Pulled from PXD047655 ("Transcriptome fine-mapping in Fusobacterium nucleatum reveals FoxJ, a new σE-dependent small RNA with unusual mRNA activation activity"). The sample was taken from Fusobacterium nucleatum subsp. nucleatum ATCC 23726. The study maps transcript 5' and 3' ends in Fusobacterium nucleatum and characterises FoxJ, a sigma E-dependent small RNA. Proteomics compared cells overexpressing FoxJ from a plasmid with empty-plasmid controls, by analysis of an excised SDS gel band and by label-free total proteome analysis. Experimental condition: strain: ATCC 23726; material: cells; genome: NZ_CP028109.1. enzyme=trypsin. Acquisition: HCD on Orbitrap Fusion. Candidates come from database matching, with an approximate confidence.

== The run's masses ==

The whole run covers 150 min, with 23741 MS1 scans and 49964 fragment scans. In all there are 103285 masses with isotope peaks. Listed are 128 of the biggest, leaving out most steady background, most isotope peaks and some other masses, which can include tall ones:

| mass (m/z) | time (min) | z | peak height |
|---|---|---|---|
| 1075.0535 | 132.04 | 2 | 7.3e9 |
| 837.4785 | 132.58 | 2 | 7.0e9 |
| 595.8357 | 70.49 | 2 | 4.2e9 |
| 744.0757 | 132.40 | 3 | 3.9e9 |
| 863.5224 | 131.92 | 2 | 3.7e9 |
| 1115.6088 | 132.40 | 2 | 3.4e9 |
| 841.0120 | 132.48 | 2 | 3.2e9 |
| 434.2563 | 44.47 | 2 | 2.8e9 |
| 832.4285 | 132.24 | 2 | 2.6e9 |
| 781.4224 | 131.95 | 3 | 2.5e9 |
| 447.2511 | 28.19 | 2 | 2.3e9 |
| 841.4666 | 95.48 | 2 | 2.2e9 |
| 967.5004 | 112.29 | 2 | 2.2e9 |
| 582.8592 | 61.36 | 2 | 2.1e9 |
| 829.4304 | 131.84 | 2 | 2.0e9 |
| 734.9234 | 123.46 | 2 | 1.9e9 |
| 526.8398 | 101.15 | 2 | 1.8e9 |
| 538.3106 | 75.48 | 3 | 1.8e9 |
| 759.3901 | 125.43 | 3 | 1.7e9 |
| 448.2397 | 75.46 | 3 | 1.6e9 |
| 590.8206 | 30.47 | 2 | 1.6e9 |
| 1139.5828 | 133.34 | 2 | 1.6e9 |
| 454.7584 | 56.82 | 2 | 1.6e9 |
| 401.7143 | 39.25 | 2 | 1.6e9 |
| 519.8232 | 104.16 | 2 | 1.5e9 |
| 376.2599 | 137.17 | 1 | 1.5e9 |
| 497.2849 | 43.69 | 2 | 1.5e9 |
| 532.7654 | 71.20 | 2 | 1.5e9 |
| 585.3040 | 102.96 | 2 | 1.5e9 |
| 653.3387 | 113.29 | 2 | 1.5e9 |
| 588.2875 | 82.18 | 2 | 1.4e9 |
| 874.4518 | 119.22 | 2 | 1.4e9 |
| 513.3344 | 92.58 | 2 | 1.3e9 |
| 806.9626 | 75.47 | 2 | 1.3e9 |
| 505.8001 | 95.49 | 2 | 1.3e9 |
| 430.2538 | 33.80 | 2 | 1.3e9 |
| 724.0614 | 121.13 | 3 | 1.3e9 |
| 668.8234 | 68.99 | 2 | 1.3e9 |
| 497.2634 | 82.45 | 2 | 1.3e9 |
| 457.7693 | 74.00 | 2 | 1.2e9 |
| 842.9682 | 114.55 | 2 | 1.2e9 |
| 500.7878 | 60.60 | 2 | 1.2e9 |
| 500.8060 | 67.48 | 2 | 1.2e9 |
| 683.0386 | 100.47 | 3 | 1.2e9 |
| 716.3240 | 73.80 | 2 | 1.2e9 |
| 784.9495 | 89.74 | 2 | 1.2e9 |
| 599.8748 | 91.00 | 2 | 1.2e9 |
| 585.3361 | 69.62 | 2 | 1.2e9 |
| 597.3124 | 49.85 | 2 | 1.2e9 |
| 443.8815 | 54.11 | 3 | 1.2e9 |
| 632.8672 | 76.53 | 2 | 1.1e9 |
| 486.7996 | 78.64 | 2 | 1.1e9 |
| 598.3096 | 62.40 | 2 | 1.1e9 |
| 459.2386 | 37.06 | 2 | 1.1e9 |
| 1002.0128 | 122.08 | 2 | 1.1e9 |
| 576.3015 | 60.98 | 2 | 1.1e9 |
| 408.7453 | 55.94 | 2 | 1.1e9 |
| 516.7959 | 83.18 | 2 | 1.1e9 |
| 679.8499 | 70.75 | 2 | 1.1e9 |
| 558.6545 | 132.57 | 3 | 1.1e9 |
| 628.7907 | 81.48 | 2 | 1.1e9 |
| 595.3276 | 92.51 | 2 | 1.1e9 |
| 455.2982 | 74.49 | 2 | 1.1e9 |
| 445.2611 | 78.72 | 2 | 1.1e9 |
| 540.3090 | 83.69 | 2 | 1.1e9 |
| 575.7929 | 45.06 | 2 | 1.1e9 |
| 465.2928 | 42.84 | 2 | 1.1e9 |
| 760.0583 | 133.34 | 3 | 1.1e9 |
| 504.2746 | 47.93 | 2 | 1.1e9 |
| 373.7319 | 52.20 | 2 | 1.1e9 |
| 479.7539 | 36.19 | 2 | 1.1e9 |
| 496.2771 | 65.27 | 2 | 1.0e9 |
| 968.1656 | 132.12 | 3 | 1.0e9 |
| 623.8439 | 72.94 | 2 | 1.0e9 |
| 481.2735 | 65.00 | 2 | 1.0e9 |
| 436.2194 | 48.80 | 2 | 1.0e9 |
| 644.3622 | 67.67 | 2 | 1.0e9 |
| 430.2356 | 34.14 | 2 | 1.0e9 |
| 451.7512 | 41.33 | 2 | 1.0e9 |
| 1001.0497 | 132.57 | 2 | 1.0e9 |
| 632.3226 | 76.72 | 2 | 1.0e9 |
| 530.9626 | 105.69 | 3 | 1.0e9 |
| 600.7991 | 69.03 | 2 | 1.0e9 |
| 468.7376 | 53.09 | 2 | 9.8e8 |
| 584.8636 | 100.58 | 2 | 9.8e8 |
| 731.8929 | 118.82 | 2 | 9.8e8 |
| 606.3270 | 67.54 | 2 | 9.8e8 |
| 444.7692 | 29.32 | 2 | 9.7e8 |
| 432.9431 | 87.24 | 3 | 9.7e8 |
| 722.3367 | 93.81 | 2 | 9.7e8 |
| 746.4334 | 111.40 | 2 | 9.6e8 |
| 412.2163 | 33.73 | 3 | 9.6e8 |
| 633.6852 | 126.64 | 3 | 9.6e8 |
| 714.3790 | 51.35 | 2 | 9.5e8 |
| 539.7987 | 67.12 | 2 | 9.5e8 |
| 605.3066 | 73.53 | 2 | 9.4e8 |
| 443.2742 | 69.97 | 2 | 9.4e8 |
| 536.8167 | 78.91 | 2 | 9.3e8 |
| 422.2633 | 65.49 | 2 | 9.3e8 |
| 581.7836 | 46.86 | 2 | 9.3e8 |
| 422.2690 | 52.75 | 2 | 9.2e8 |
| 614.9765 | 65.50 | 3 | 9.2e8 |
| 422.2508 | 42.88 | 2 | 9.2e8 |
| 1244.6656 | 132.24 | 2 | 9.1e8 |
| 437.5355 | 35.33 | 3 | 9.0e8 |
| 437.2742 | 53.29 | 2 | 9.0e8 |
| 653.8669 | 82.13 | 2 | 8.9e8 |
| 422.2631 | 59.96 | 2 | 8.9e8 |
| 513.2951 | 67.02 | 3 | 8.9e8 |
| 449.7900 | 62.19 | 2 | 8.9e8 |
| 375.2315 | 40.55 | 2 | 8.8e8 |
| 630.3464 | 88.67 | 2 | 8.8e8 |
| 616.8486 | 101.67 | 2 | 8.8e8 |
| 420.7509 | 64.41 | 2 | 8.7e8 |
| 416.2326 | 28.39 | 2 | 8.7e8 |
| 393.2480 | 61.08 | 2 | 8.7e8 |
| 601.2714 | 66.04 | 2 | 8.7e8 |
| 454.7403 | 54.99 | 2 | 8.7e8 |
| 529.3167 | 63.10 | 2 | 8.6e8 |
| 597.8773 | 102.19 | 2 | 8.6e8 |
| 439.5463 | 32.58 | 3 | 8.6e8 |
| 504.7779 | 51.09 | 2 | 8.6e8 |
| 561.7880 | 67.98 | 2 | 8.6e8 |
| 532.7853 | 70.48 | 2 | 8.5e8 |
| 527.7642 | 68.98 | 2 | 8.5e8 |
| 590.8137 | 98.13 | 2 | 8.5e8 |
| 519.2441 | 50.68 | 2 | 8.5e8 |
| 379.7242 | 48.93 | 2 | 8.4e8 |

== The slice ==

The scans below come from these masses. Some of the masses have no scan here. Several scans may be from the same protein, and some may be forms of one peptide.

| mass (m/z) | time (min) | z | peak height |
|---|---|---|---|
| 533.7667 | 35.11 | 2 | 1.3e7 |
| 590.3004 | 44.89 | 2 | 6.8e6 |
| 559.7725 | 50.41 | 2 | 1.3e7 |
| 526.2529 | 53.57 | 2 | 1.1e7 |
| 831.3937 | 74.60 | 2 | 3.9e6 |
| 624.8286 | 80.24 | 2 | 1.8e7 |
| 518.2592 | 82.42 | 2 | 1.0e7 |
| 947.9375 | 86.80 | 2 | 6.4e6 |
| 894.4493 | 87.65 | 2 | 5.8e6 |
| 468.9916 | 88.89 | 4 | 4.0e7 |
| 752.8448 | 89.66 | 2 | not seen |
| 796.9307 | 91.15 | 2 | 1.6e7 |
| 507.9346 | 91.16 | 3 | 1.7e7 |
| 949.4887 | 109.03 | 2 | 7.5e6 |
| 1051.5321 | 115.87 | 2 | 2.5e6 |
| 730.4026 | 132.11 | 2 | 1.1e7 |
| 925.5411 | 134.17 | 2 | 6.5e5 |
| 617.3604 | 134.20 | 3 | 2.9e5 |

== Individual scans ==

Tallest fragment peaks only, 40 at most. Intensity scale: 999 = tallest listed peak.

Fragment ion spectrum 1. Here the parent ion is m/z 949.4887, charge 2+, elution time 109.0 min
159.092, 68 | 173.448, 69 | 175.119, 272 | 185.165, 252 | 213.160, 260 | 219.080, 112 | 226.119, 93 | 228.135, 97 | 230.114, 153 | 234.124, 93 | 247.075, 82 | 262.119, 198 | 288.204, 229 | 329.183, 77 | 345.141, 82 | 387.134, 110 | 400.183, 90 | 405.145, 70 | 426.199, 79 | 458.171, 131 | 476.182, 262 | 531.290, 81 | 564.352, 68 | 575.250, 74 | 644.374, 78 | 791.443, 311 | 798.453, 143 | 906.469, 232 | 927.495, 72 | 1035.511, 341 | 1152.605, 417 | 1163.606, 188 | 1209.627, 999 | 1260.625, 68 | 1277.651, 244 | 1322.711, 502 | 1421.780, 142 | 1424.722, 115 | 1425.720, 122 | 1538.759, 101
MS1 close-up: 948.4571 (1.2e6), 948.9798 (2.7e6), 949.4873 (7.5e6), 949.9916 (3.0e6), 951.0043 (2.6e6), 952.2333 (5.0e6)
Rank 1: VLFNFNKEDFLNEIR (0.90)
From: inorganic diphosphatase (HMPREF0397_1038, D5RCV3)
Ion assignments:
175.12 y1+
288.20 y2+
531.29 y4+
644.37 y5+
791.44 y6+
906.47 y7+
1035.51 y8+
1163.61 y9+
1277.65 y10+
1424.72 y11+
1538.76 y12+
213.16 b2+
1260.63 y10-NH3+
185.17 a2+
1425.72 y11+ 13C
Another precursor seems to contribute: DMTGAVLGPQEAYYIIR [z=2] - b2+ 247.08, b4+ 405.15, b5+ 476.18, y4+ 564.35, b6+ 575.25, y6+ 798.45, y7+ 927.50, y9+ 1152.61, y10+ 1209.63, y11+ 1322.71, y12+ 1421.78

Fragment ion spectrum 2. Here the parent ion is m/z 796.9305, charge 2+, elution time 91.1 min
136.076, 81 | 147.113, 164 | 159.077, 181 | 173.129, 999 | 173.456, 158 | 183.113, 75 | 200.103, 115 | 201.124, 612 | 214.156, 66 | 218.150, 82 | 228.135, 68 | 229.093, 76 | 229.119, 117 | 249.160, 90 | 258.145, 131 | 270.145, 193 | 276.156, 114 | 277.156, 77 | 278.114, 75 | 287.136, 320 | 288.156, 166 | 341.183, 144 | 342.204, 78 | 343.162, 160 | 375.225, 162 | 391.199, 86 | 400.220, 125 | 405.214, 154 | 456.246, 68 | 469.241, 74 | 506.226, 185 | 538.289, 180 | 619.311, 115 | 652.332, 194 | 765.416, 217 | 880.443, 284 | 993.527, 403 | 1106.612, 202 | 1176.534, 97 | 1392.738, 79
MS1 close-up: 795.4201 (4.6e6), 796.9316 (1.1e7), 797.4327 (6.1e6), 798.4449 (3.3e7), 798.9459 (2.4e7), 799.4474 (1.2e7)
Rank 1: TVSAQIIDLNYVEK (0.99)
From: inorganic diphosphatase (HMPREF0397_1038, D5RCV3)
Ion assignments:
147.11 y1+
276.16 y2+
375.23 y3+
538.29 y4+
652.33 y5+
765.42 y6+
880.44 y7+
993.53 y8+
1106.61 y9+
1392.74 y12+
201.12 b2+
288.16 b3+
258.15 y2-H2O+
183.11 b2-H2O+
270.15 b3-H2O+
341.18 b4-H2O+
469.24 b5-H2O+
173.13 a2+
159.08 internal-SA
200.10 internal-AQ
228.14 internal-LN
229.12 internal-ID
278.11 internal-NY
287.14 internal-SAQ
342.20 internal-IID
343.16 internal-DLN
391.20 internal-LNY
400.22 internal-SAQI
456.25 internal-IDLN
506.23 internal-DLNY
136.08 immonium Y

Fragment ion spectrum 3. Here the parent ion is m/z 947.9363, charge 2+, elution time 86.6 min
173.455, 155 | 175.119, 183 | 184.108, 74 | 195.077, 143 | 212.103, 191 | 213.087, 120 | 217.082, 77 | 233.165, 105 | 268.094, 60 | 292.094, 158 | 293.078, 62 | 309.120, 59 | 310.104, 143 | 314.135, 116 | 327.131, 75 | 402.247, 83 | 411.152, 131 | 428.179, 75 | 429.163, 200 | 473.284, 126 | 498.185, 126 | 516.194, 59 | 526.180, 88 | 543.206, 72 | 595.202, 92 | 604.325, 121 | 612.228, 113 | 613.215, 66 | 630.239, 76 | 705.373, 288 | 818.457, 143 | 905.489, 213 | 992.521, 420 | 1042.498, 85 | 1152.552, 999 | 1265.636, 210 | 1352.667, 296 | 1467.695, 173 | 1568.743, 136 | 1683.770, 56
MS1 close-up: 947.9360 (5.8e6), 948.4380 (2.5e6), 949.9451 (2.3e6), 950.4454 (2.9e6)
Rank 1: NPDTDSIC(+57.02)SSITMANLR (0.99)
From: inorganic diphosphatase (HMPREF0397_1038, D5RCV3)
Ion assignments:
175.12 y1+
402.25 y3+
473.28 y4+
604.33 y5+
705.37 y6+
818.46 y7+
905.49 y8+
992.52 y9+
1152.55 y10+
1265.64 y11+
1352.67 y12+
1467.70 y13+
1568.74 y14+
1683.77 y15+
212.10 b2+
327.13 b3+
428.18 b4+
543.21 b5+
630.24 b6+
195.08 b2-NH3+
309.12 b3-H2O+
310.10 b3-NH3+
411.15 b4-NH3+
526.18 b5-NH3+
612.23 b6-H2O+
613.22 b6-NH3+
184.11 a2+
213.09 internal-PD
217.08 internal-DT
314.14 internal-PDT
429.16 internal-PDTD
516.19 internal-PDTDS

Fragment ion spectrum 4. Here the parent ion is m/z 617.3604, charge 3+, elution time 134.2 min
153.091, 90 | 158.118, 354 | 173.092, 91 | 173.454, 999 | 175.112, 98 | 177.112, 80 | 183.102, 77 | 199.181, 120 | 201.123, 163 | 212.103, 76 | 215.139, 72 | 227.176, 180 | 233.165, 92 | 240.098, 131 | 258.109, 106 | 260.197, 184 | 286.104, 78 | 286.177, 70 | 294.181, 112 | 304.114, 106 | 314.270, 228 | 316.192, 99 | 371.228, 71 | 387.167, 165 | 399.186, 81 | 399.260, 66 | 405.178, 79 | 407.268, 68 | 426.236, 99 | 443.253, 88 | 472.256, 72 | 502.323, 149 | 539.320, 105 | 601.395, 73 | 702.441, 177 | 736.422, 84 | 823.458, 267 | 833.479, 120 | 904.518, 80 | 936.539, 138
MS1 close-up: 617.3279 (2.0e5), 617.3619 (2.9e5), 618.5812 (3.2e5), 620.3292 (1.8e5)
Rank 1: TALLMLSAILSDTLLFK (0.99)
From: inorganic diphosphatase (HMPREF0397_1038, D5RCV3)
Ion assignments:
294.18 y2+
407.27 y3+
736.42 y6+
823.46 y7+
936.54 y8+
173.09 b2+
286.18 b3+
399.26 b4+

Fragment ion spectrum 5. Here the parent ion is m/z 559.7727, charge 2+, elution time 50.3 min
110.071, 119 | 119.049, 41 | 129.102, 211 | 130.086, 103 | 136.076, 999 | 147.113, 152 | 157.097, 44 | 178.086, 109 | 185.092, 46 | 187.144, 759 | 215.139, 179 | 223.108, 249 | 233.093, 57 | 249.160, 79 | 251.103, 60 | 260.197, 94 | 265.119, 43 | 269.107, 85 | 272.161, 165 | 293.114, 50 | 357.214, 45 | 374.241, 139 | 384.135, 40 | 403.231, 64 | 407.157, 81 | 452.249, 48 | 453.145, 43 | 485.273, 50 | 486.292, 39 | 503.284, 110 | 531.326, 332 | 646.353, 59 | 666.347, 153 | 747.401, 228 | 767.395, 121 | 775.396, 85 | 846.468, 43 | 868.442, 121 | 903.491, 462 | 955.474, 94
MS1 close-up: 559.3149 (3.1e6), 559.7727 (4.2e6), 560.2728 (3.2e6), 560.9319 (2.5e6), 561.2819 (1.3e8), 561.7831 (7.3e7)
Rank 1: YSTTYENLK (0.99)
From: inorganic diphosphatase (HMPREF0397_1038, D5RCV3)
Ion assignments:
147.11 y1+
260.20 y2+
374.24 y3+
503.28 y4+
666.35 y5+
767.40 y6+
868.44 y7+
955.47 y8+
251.10 b2+
129.10 y1-H2O+
130.09 y1-NH3+
357.21 y3-NH3+
485.27 y4-H2O+
233.09 b2-H2O+
223.11 a2+
265.12 internal-TY
293.11 internal-YE
407.16 internal-YEN
136.08 immonium Y

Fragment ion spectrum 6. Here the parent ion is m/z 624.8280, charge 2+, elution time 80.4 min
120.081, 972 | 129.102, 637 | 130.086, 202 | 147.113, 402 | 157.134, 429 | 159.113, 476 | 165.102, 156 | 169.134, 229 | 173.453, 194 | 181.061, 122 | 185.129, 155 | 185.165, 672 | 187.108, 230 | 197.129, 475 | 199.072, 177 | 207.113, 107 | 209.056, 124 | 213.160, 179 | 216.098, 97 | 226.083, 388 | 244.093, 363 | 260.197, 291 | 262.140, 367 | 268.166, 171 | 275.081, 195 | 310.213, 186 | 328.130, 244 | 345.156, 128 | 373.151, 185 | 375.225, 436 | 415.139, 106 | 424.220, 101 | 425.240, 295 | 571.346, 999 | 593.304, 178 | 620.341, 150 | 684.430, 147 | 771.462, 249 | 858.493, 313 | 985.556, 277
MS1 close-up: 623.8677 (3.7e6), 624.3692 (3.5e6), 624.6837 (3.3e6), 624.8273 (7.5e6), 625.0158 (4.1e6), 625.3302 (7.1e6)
Rank 1: ENFSSLPVIDK (0.99)
From: inorganic diphosphatase (HMPREF0397_1038, D5RCV3)
Ion assignments:
147.11 y1+
262.14 y2+
375.23 y3+
571.35 y5+
684.43 y6+
771.46 y7+
858.49 y8+
244.09 b2+
129.10 y1-H2O+
130.09 y1-NH3+
226.08 b2-H2O+
373.15 b3-H2O+
216.10 a2+
169.13 internal-PV-CO
185.17 internal-VI-CO
197.13 internal-PV
213.16 internal-VI
310.21 internal-LPV
425.24 internal-PVID
120.08 immonium F

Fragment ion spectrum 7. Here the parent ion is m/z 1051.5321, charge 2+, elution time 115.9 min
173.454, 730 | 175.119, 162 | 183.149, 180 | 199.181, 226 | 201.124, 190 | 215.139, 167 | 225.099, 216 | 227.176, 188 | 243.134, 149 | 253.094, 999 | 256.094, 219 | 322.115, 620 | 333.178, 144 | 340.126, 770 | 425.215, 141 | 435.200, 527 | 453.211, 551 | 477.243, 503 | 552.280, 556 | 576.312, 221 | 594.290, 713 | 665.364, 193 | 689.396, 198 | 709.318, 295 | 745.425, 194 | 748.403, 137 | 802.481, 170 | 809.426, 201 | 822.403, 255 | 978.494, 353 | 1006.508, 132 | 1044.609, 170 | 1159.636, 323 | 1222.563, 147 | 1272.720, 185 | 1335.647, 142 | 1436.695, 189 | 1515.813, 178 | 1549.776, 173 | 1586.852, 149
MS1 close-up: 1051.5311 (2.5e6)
Rank 1: unidentified
Some peaks fit a peptide that may have been co-isolated: DHSLVITLEDGVLDGGFGEK [z=2] - b2+ 253.09, y3+ 333.18, b3+ 340.13, b4+ 453.21, b5+ 552.28, y6+ 594.29, b6+ 665.36, y7+ 709.32, y8+ 822.40, y10+ 978.49, y12+ 1222.56, y13+ 1335.65, y14+ 1436.70, y15+ 1549.78

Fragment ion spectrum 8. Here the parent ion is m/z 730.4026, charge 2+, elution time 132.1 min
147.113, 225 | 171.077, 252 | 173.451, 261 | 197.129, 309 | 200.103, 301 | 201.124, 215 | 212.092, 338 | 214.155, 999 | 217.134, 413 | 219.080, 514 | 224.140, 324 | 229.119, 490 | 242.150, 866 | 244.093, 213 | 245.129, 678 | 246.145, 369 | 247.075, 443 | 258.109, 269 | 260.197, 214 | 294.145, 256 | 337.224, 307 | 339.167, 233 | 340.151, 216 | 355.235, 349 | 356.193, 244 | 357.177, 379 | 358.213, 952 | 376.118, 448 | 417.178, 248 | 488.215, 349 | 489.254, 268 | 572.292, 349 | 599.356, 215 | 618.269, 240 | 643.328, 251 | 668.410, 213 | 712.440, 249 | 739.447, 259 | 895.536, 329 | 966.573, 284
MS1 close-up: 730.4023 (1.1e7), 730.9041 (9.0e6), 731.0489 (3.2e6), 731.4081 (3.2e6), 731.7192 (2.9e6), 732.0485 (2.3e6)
Rank 1: QIIPFLMTAAQNI (0.90)
From: inorganic diphosphatase (HMPREF0397_1038, D5RCV3)
Ion assignments:
246.15 y2+
242.15 b2+
355.24 b3+
599.36 b5+
712.44 b6+
229.12 y2-NH3+
356.19 y3-H2O+
357.18 y3-NH3+
224.14 b2-H2O+
337.22 b3-H2O+
214.16 a2+
358.21 internal-IPF
489.25 internal-PFLM

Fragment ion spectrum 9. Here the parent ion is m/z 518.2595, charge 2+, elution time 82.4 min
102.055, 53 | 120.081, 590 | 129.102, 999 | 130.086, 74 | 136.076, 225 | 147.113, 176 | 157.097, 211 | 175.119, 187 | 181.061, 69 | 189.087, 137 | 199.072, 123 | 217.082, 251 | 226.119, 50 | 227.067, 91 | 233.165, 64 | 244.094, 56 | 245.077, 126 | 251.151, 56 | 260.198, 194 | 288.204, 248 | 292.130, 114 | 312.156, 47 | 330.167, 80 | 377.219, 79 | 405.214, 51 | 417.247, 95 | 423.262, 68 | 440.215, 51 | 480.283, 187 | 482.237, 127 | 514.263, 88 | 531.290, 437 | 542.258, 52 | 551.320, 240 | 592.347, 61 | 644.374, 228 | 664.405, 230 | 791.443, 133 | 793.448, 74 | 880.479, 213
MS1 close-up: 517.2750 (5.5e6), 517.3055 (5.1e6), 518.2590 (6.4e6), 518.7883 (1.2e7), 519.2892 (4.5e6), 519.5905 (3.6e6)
Against scan 1, the neutral mass is about 862.46 Da lighter. Shared peaks include scan 1's y1+, y2+, y4+, y5+ and y6+.
Rank 1: EDFLNEIR (0.99)
From: inorganic diphosphatase (HMPREF0397_1038, D5RCV3)
Ion assignments:
175.12 y1+
288.20 y2+
417.25 y3+
531.29 y4+
644.37 y5+
791.44 y6+
245.08 b2+
514.26 y4-NH3+
227.07 b2-H2O+
102.06 a1+
217.08 a2+
120.08 immonium F

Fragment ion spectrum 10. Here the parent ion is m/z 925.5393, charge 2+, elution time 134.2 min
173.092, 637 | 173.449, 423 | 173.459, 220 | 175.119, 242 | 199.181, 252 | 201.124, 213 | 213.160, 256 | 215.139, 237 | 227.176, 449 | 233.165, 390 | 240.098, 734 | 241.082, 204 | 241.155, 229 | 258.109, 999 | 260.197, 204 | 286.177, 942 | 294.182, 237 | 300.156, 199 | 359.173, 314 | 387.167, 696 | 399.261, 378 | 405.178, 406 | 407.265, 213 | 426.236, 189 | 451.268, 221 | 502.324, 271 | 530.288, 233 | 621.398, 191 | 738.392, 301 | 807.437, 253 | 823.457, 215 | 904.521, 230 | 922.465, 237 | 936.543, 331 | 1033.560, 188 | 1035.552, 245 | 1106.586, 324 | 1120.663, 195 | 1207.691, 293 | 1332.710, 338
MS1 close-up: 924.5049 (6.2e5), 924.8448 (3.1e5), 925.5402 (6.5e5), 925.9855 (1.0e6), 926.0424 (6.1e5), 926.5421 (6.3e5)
Same neutral mass as scan 4, in a different charge state and at about the same time. Shared peaks include that scan's b2+, b3+, b4+, y2+, y3+, y7+ and y8+.
Rank 1: TALLMLSAILSDTLLFK (0.99)
From: inorganic diphosphatase (HMPREF0397_1038, D5RCV3)
Ion assignments:
294.18 y2+
407.27 y3+
621.40 y5+
823.46 y7+
936.54 y8+
1120.66 y10+
1207.69 y11+
173.09 b2+
286.18 b3+
399.26 b4+
Another precursor seems to contribute: EQFIADLEAMTVLELK [z=2] - b2+ 258.11, y2+ 260.20, b3+ 405.18, y4+ 502.32, y8+ 904.52, y9+ 1033.56, y12+ 1332.71

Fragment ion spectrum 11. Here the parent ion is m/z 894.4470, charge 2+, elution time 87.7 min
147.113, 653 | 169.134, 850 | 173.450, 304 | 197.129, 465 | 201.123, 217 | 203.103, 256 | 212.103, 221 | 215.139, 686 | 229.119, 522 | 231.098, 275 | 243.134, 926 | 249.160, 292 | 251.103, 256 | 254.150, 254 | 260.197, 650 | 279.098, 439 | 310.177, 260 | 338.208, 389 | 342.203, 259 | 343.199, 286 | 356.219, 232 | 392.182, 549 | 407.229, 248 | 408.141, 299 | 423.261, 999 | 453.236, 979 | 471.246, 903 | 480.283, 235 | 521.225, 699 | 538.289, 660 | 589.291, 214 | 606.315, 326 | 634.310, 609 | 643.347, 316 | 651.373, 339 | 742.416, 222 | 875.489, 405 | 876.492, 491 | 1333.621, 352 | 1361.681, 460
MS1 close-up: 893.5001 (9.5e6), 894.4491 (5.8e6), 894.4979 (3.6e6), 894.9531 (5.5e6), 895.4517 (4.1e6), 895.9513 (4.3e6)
Rank 1: TEPVGC(+57.02)TSTIVYGLYK (0.99)
From: inorganic diphosphatase (HMPREF0397_1038, D5RCV3)
Ion assignments:
147.11 y1+
310.18 y2+
423.26 y3+
480.28 y4+
643.35 y5+
742.42 y6+
1361.68 y12+
231.10 b2+
203.10 a2+
254.15 internal-PVG

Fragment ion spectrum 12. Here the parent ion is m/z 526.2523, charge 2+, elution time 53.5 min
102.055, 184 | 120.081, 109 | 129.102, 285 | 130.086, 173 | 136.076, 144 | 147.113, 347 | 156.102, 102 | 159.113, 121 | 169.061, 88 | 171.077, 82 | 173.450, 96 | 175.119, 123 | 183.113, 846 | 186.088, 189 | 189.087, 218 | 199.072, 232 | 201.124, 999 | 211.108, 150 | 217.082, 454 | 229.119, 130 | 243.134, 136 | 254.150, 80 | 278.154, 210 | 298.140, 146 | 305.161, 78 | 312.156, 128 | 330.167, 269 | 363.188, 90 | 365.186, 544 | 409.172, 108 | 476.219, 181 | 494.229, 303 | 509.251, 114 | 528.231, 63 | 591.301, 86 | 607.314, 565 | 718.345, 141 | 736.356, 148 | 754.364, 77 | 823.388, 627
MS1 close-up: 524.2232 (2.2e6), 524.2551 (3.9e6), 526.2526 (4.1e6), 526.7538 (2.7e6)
Rank 1: EVSELESMK (0.99)
From: inorganic diphosphatase (HMPREF0397_1038, D5RCV3)
Ion assignments:
147.11 y1+
278.15 y2+
365.19 y3+
494.23 y4+
607.31 y5+
736.36 y6+
823.39 y7+
229.12 b2+
129.10 y1-H2O+
130.09 y1-NH3+
476.22 y4-H2O+
718.35 y6-H2O+
211.11 b2-H2O+
298.14 b3-H2O+
102.06 a1+
201.12 a2+
189.09 internal-SE-CO
199.07 internal-SE-H2O
217.08 internal-SE
243.13 internal-EL
312.16 internal-SEL-H2O
330.17 internal-SEL

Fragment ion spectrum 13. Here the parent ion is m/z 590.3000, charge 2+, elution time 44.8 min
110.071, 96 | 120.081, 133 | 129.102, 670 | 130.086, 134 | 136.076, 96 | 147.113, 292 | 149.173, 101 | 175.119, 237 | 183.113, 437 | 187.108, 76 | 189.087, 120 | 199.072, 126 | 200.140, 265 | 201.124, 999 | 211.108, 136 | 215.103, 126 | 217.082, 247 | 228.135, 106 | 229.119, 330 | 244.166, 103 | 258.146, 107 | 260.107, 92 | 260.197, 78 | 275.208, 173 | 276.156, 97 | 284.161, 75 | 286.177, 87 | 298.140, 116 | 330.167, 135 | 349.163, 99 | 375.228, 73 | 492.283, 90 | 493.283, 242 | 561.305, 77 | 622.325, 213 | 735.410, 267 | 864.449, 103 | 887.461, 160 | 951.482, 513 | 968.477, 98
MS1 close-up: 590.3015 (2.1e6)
Compared with scan 12, the neutral mass is about 128.10 Da heavier. The peaks in common include that scan's b2+ and y1+. Shifted by that mass: that scan's y3+ to 493.28 (y4+ here), y4+ to 622.33 (y5+ here), y5+ to 735.41 (y6+ here), y6+ to 864.45 (y7+ here), y7+ to 951.48 (y8+ here).
Rank 1: EVSELESMKK (0.99)
From: inorganic diphosphatase (HMPREF0397_1038, D5RCV3)
Ion assignments:
147.11 y1+
275.21 y2+
493.28 y4+
622.33 y5+
735.41 y6+
864.45 y7+
951.48 y8+
229.12 b2+
129.10 y1-H2O+
130.09 y1-NH3+
211.11 b2-H2O+
298.14 b3-H2O+
201.12 a2+
187.11 internal-VS
189.09 internal-SE-CO
199.07 internal-SE-H2O
217.08 internal-SE
330.17 internal-SEL

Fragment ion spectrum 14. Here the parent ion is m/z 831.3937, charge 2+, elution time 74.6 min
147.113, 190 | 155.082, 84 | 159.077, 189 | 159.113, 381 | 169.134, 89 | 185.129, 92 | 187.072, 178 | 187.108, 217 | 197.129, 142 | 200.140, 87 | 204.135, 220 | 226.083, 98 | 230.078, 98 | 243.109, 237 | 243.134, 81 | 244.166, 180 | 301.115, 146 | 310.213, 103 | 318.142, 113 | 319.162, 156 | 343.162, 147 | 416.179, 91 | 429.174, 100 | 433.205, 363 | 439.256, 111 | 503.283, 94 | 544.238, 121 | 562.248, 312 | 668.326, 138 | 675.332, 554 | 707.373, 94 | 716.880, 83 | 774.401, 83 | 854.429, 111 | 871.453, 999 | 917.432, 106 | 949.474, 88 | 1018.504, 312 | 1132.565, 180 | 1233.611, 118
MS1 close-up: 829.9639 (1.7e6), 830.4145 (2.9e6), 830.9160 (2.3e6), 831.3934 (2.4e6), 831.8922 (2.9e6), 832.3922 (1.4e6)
Rank 1: DANQTNFPVLENDGK (0.99)
From: inorganic diphosphatase (HMPREF0397_1038, D5RCV3)
Ion assignments:
147.11 y1+
204.14 y2+
319.16 y3+
433.21 y4+
562.25 y5+
675.33 y6+
774.40 y7+
871.45 y8+
1132.57 y10+
1233.61 y11+
187.07 b2+
301.12 b3+
429.17 b4+
187.11 y2-NH3+
416.18 y4-NH3+
544.24 y5-H2O+
854.43 y8-NH3+
159.08 a2+
169.13 internal-PV-CO
197.13 internal-PV
230.08 internal-ND
243.11 internal-NQ
243.13 internal-LE
310.21 internal-PVL
439.26 internal-PVLE
668.33 internal-PVLEND

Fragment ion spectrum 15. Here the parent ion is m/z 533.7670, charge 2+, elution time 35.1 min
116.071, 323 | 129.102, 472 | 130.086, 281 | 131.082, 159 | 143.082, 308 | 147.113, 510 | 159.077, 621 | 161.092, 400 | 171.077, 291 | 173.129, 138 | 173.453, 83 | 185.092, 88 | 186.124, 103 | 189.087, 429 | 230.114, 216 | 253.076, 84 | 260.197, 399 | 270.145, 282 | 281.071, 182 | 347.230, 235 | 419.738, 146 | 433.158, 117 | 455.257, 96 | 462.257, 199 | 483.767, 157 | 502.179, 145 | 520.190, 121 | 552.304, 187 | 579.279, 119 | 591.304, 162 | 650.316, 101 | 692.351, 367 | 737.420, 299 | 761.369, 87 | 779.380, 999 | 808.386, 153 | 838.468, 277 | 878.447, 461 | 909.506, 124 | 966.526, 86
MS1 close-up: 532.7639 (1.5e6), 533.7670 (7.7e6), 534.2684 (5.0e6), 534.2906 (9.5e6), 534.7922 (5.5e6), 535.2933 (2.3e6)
Rank 1: STVSTEDSIK (0.99)
From: inorganic diphosphatase (HMPREF0397_1038, D5RCV3)
Ion assignments:
147.11 y1+
260.20 y2+
347.23 y3+
462.26 y4+
591.30 y5+
692.35 y6+
779.38 y7+
878.45 y8+
189.09 b2+
129.10 y1-H2O+
130.09 y1-NH3+
761.37 y7-H2O+
171.08 b2-H2O+
270.15 b3-H2O+
161.09 a2+
433.16 internal-STED
Another precursor seems to contribute: TGATGKYEIK [z=2] - b2+ 159.08, b3+ 230.11, y4+ 552.30, y6+ 737.42, b8+ 808.39, y7+ 838.47, y8+ 909.51, y9+ 966.53

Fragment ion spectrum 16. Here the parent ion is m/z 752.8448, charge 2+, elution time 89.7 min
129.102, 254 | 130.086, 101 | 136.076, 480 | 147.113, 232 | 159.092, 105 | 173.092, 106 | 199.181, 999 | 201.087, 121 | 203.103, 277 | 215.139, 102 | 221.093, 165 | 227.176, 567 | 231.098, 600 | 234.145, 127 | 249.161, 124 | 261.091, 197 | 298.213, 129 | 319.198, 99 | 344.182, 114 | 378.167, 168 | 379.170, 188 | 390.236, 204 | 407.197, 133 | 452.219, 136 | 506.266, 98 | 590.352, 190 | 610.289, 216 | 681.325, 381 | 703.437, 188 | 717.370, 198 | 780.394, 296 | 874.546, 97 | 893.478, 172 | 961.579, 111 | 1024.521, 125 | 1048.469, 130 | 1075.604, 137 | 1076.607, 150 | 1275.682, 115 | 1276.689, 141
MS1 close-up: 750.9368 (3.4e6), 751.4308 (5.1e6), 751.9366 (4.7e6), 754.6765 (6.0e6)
Rank 1: YGMEMLVAGTSMSK (0.99)
From: inorganic diphosphatase (HMPREF0397_1038, D5RCV3)
Ion assignments:
147.11 y1+
234.15 y2+
452.22 y4+
610.29 y6+
681.33 y7+
780.39 y8+
893.48 y9+
1024.52 y10+
221.09 b2+
129.10 y1-H2O+
130.09 y1-NH3+
136.08 immonium Y

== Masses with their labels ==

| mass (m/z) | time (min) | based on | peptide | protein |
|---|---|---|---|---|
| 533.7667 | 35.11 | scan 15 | STVSTEDSIK | inorganic diphosphatase (D5RCV3) |
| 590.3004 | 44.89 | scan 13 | EVSELESMKK | inorganic diphosphatase (D5RCV3) |
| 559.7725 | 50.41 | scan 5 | YSTTYENLK | inorganic diphosphatase (D5RCV3) |
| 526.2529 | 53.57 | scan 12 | EVSELESMK | inorganic diphosphatase (D5RCV3) |
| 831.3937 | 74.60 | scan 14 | DANQTNFPVLENDGK | inorganic diphosphatase (D5RCV3) |
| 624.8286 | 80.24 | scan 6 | ENFSSLPVIDK | inorganic diphosphatase (D5RCV3) |
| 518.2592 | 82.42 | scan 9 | EDFLNEIR | inorganic diphosphatase (D5RCV3) |
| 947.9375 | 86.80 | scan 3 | NPDTDSIC(+57.02)SSITMANLR | inorganic diphosphatase (D5RCV3) |
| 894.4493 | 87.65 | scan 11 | TEPVGC(+57.02)TSTIVYGLYK | inorganic diphosphatase (D5RCV3) |
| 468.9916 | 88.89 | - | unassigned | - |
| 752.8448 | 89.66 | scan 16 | YGMEMLVAGTSMSK | inorganic diphosphatase (D5RCV3) |
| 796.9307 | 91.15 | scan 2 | TVSAQIIDLNYVEK | inorganic diphosphatase (D5RCV3) |
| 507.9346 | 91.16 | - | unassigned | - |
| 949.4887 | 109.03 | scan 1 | VLFNFNKEDFLNEIR | inorganic diphosphatase (D5RCV3) |
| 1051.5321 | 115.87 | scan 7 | unassigned | - |
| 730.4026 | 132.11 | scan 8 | QIIPFLMTAAQNI | inorganic diphosphatase (D5RCV3) |
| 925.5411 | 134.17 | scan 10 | TALLMLSAILSDTLLFK | inorganic diphosphatase (D5RCV3) |
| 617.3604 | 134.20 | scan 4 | TALLMLSAILSDTLLFK | inorganic diphosphatase (D5RCV3) |

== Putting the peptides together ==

- Scans 1, 2, 3, 4, 5, 6, 8, 9, 10, 11, 12, 13, 14, 15 and 16: 14 peptides of inorganic diphosphatase (HMPREF0397_1038, D5RCV3). These scans cover residues 17-33, 69-92, 101-111, 140-148, 171-180, 253-267, 272-286, 346-361, 371-387, 414-427 and 532-544 of its 544 residues.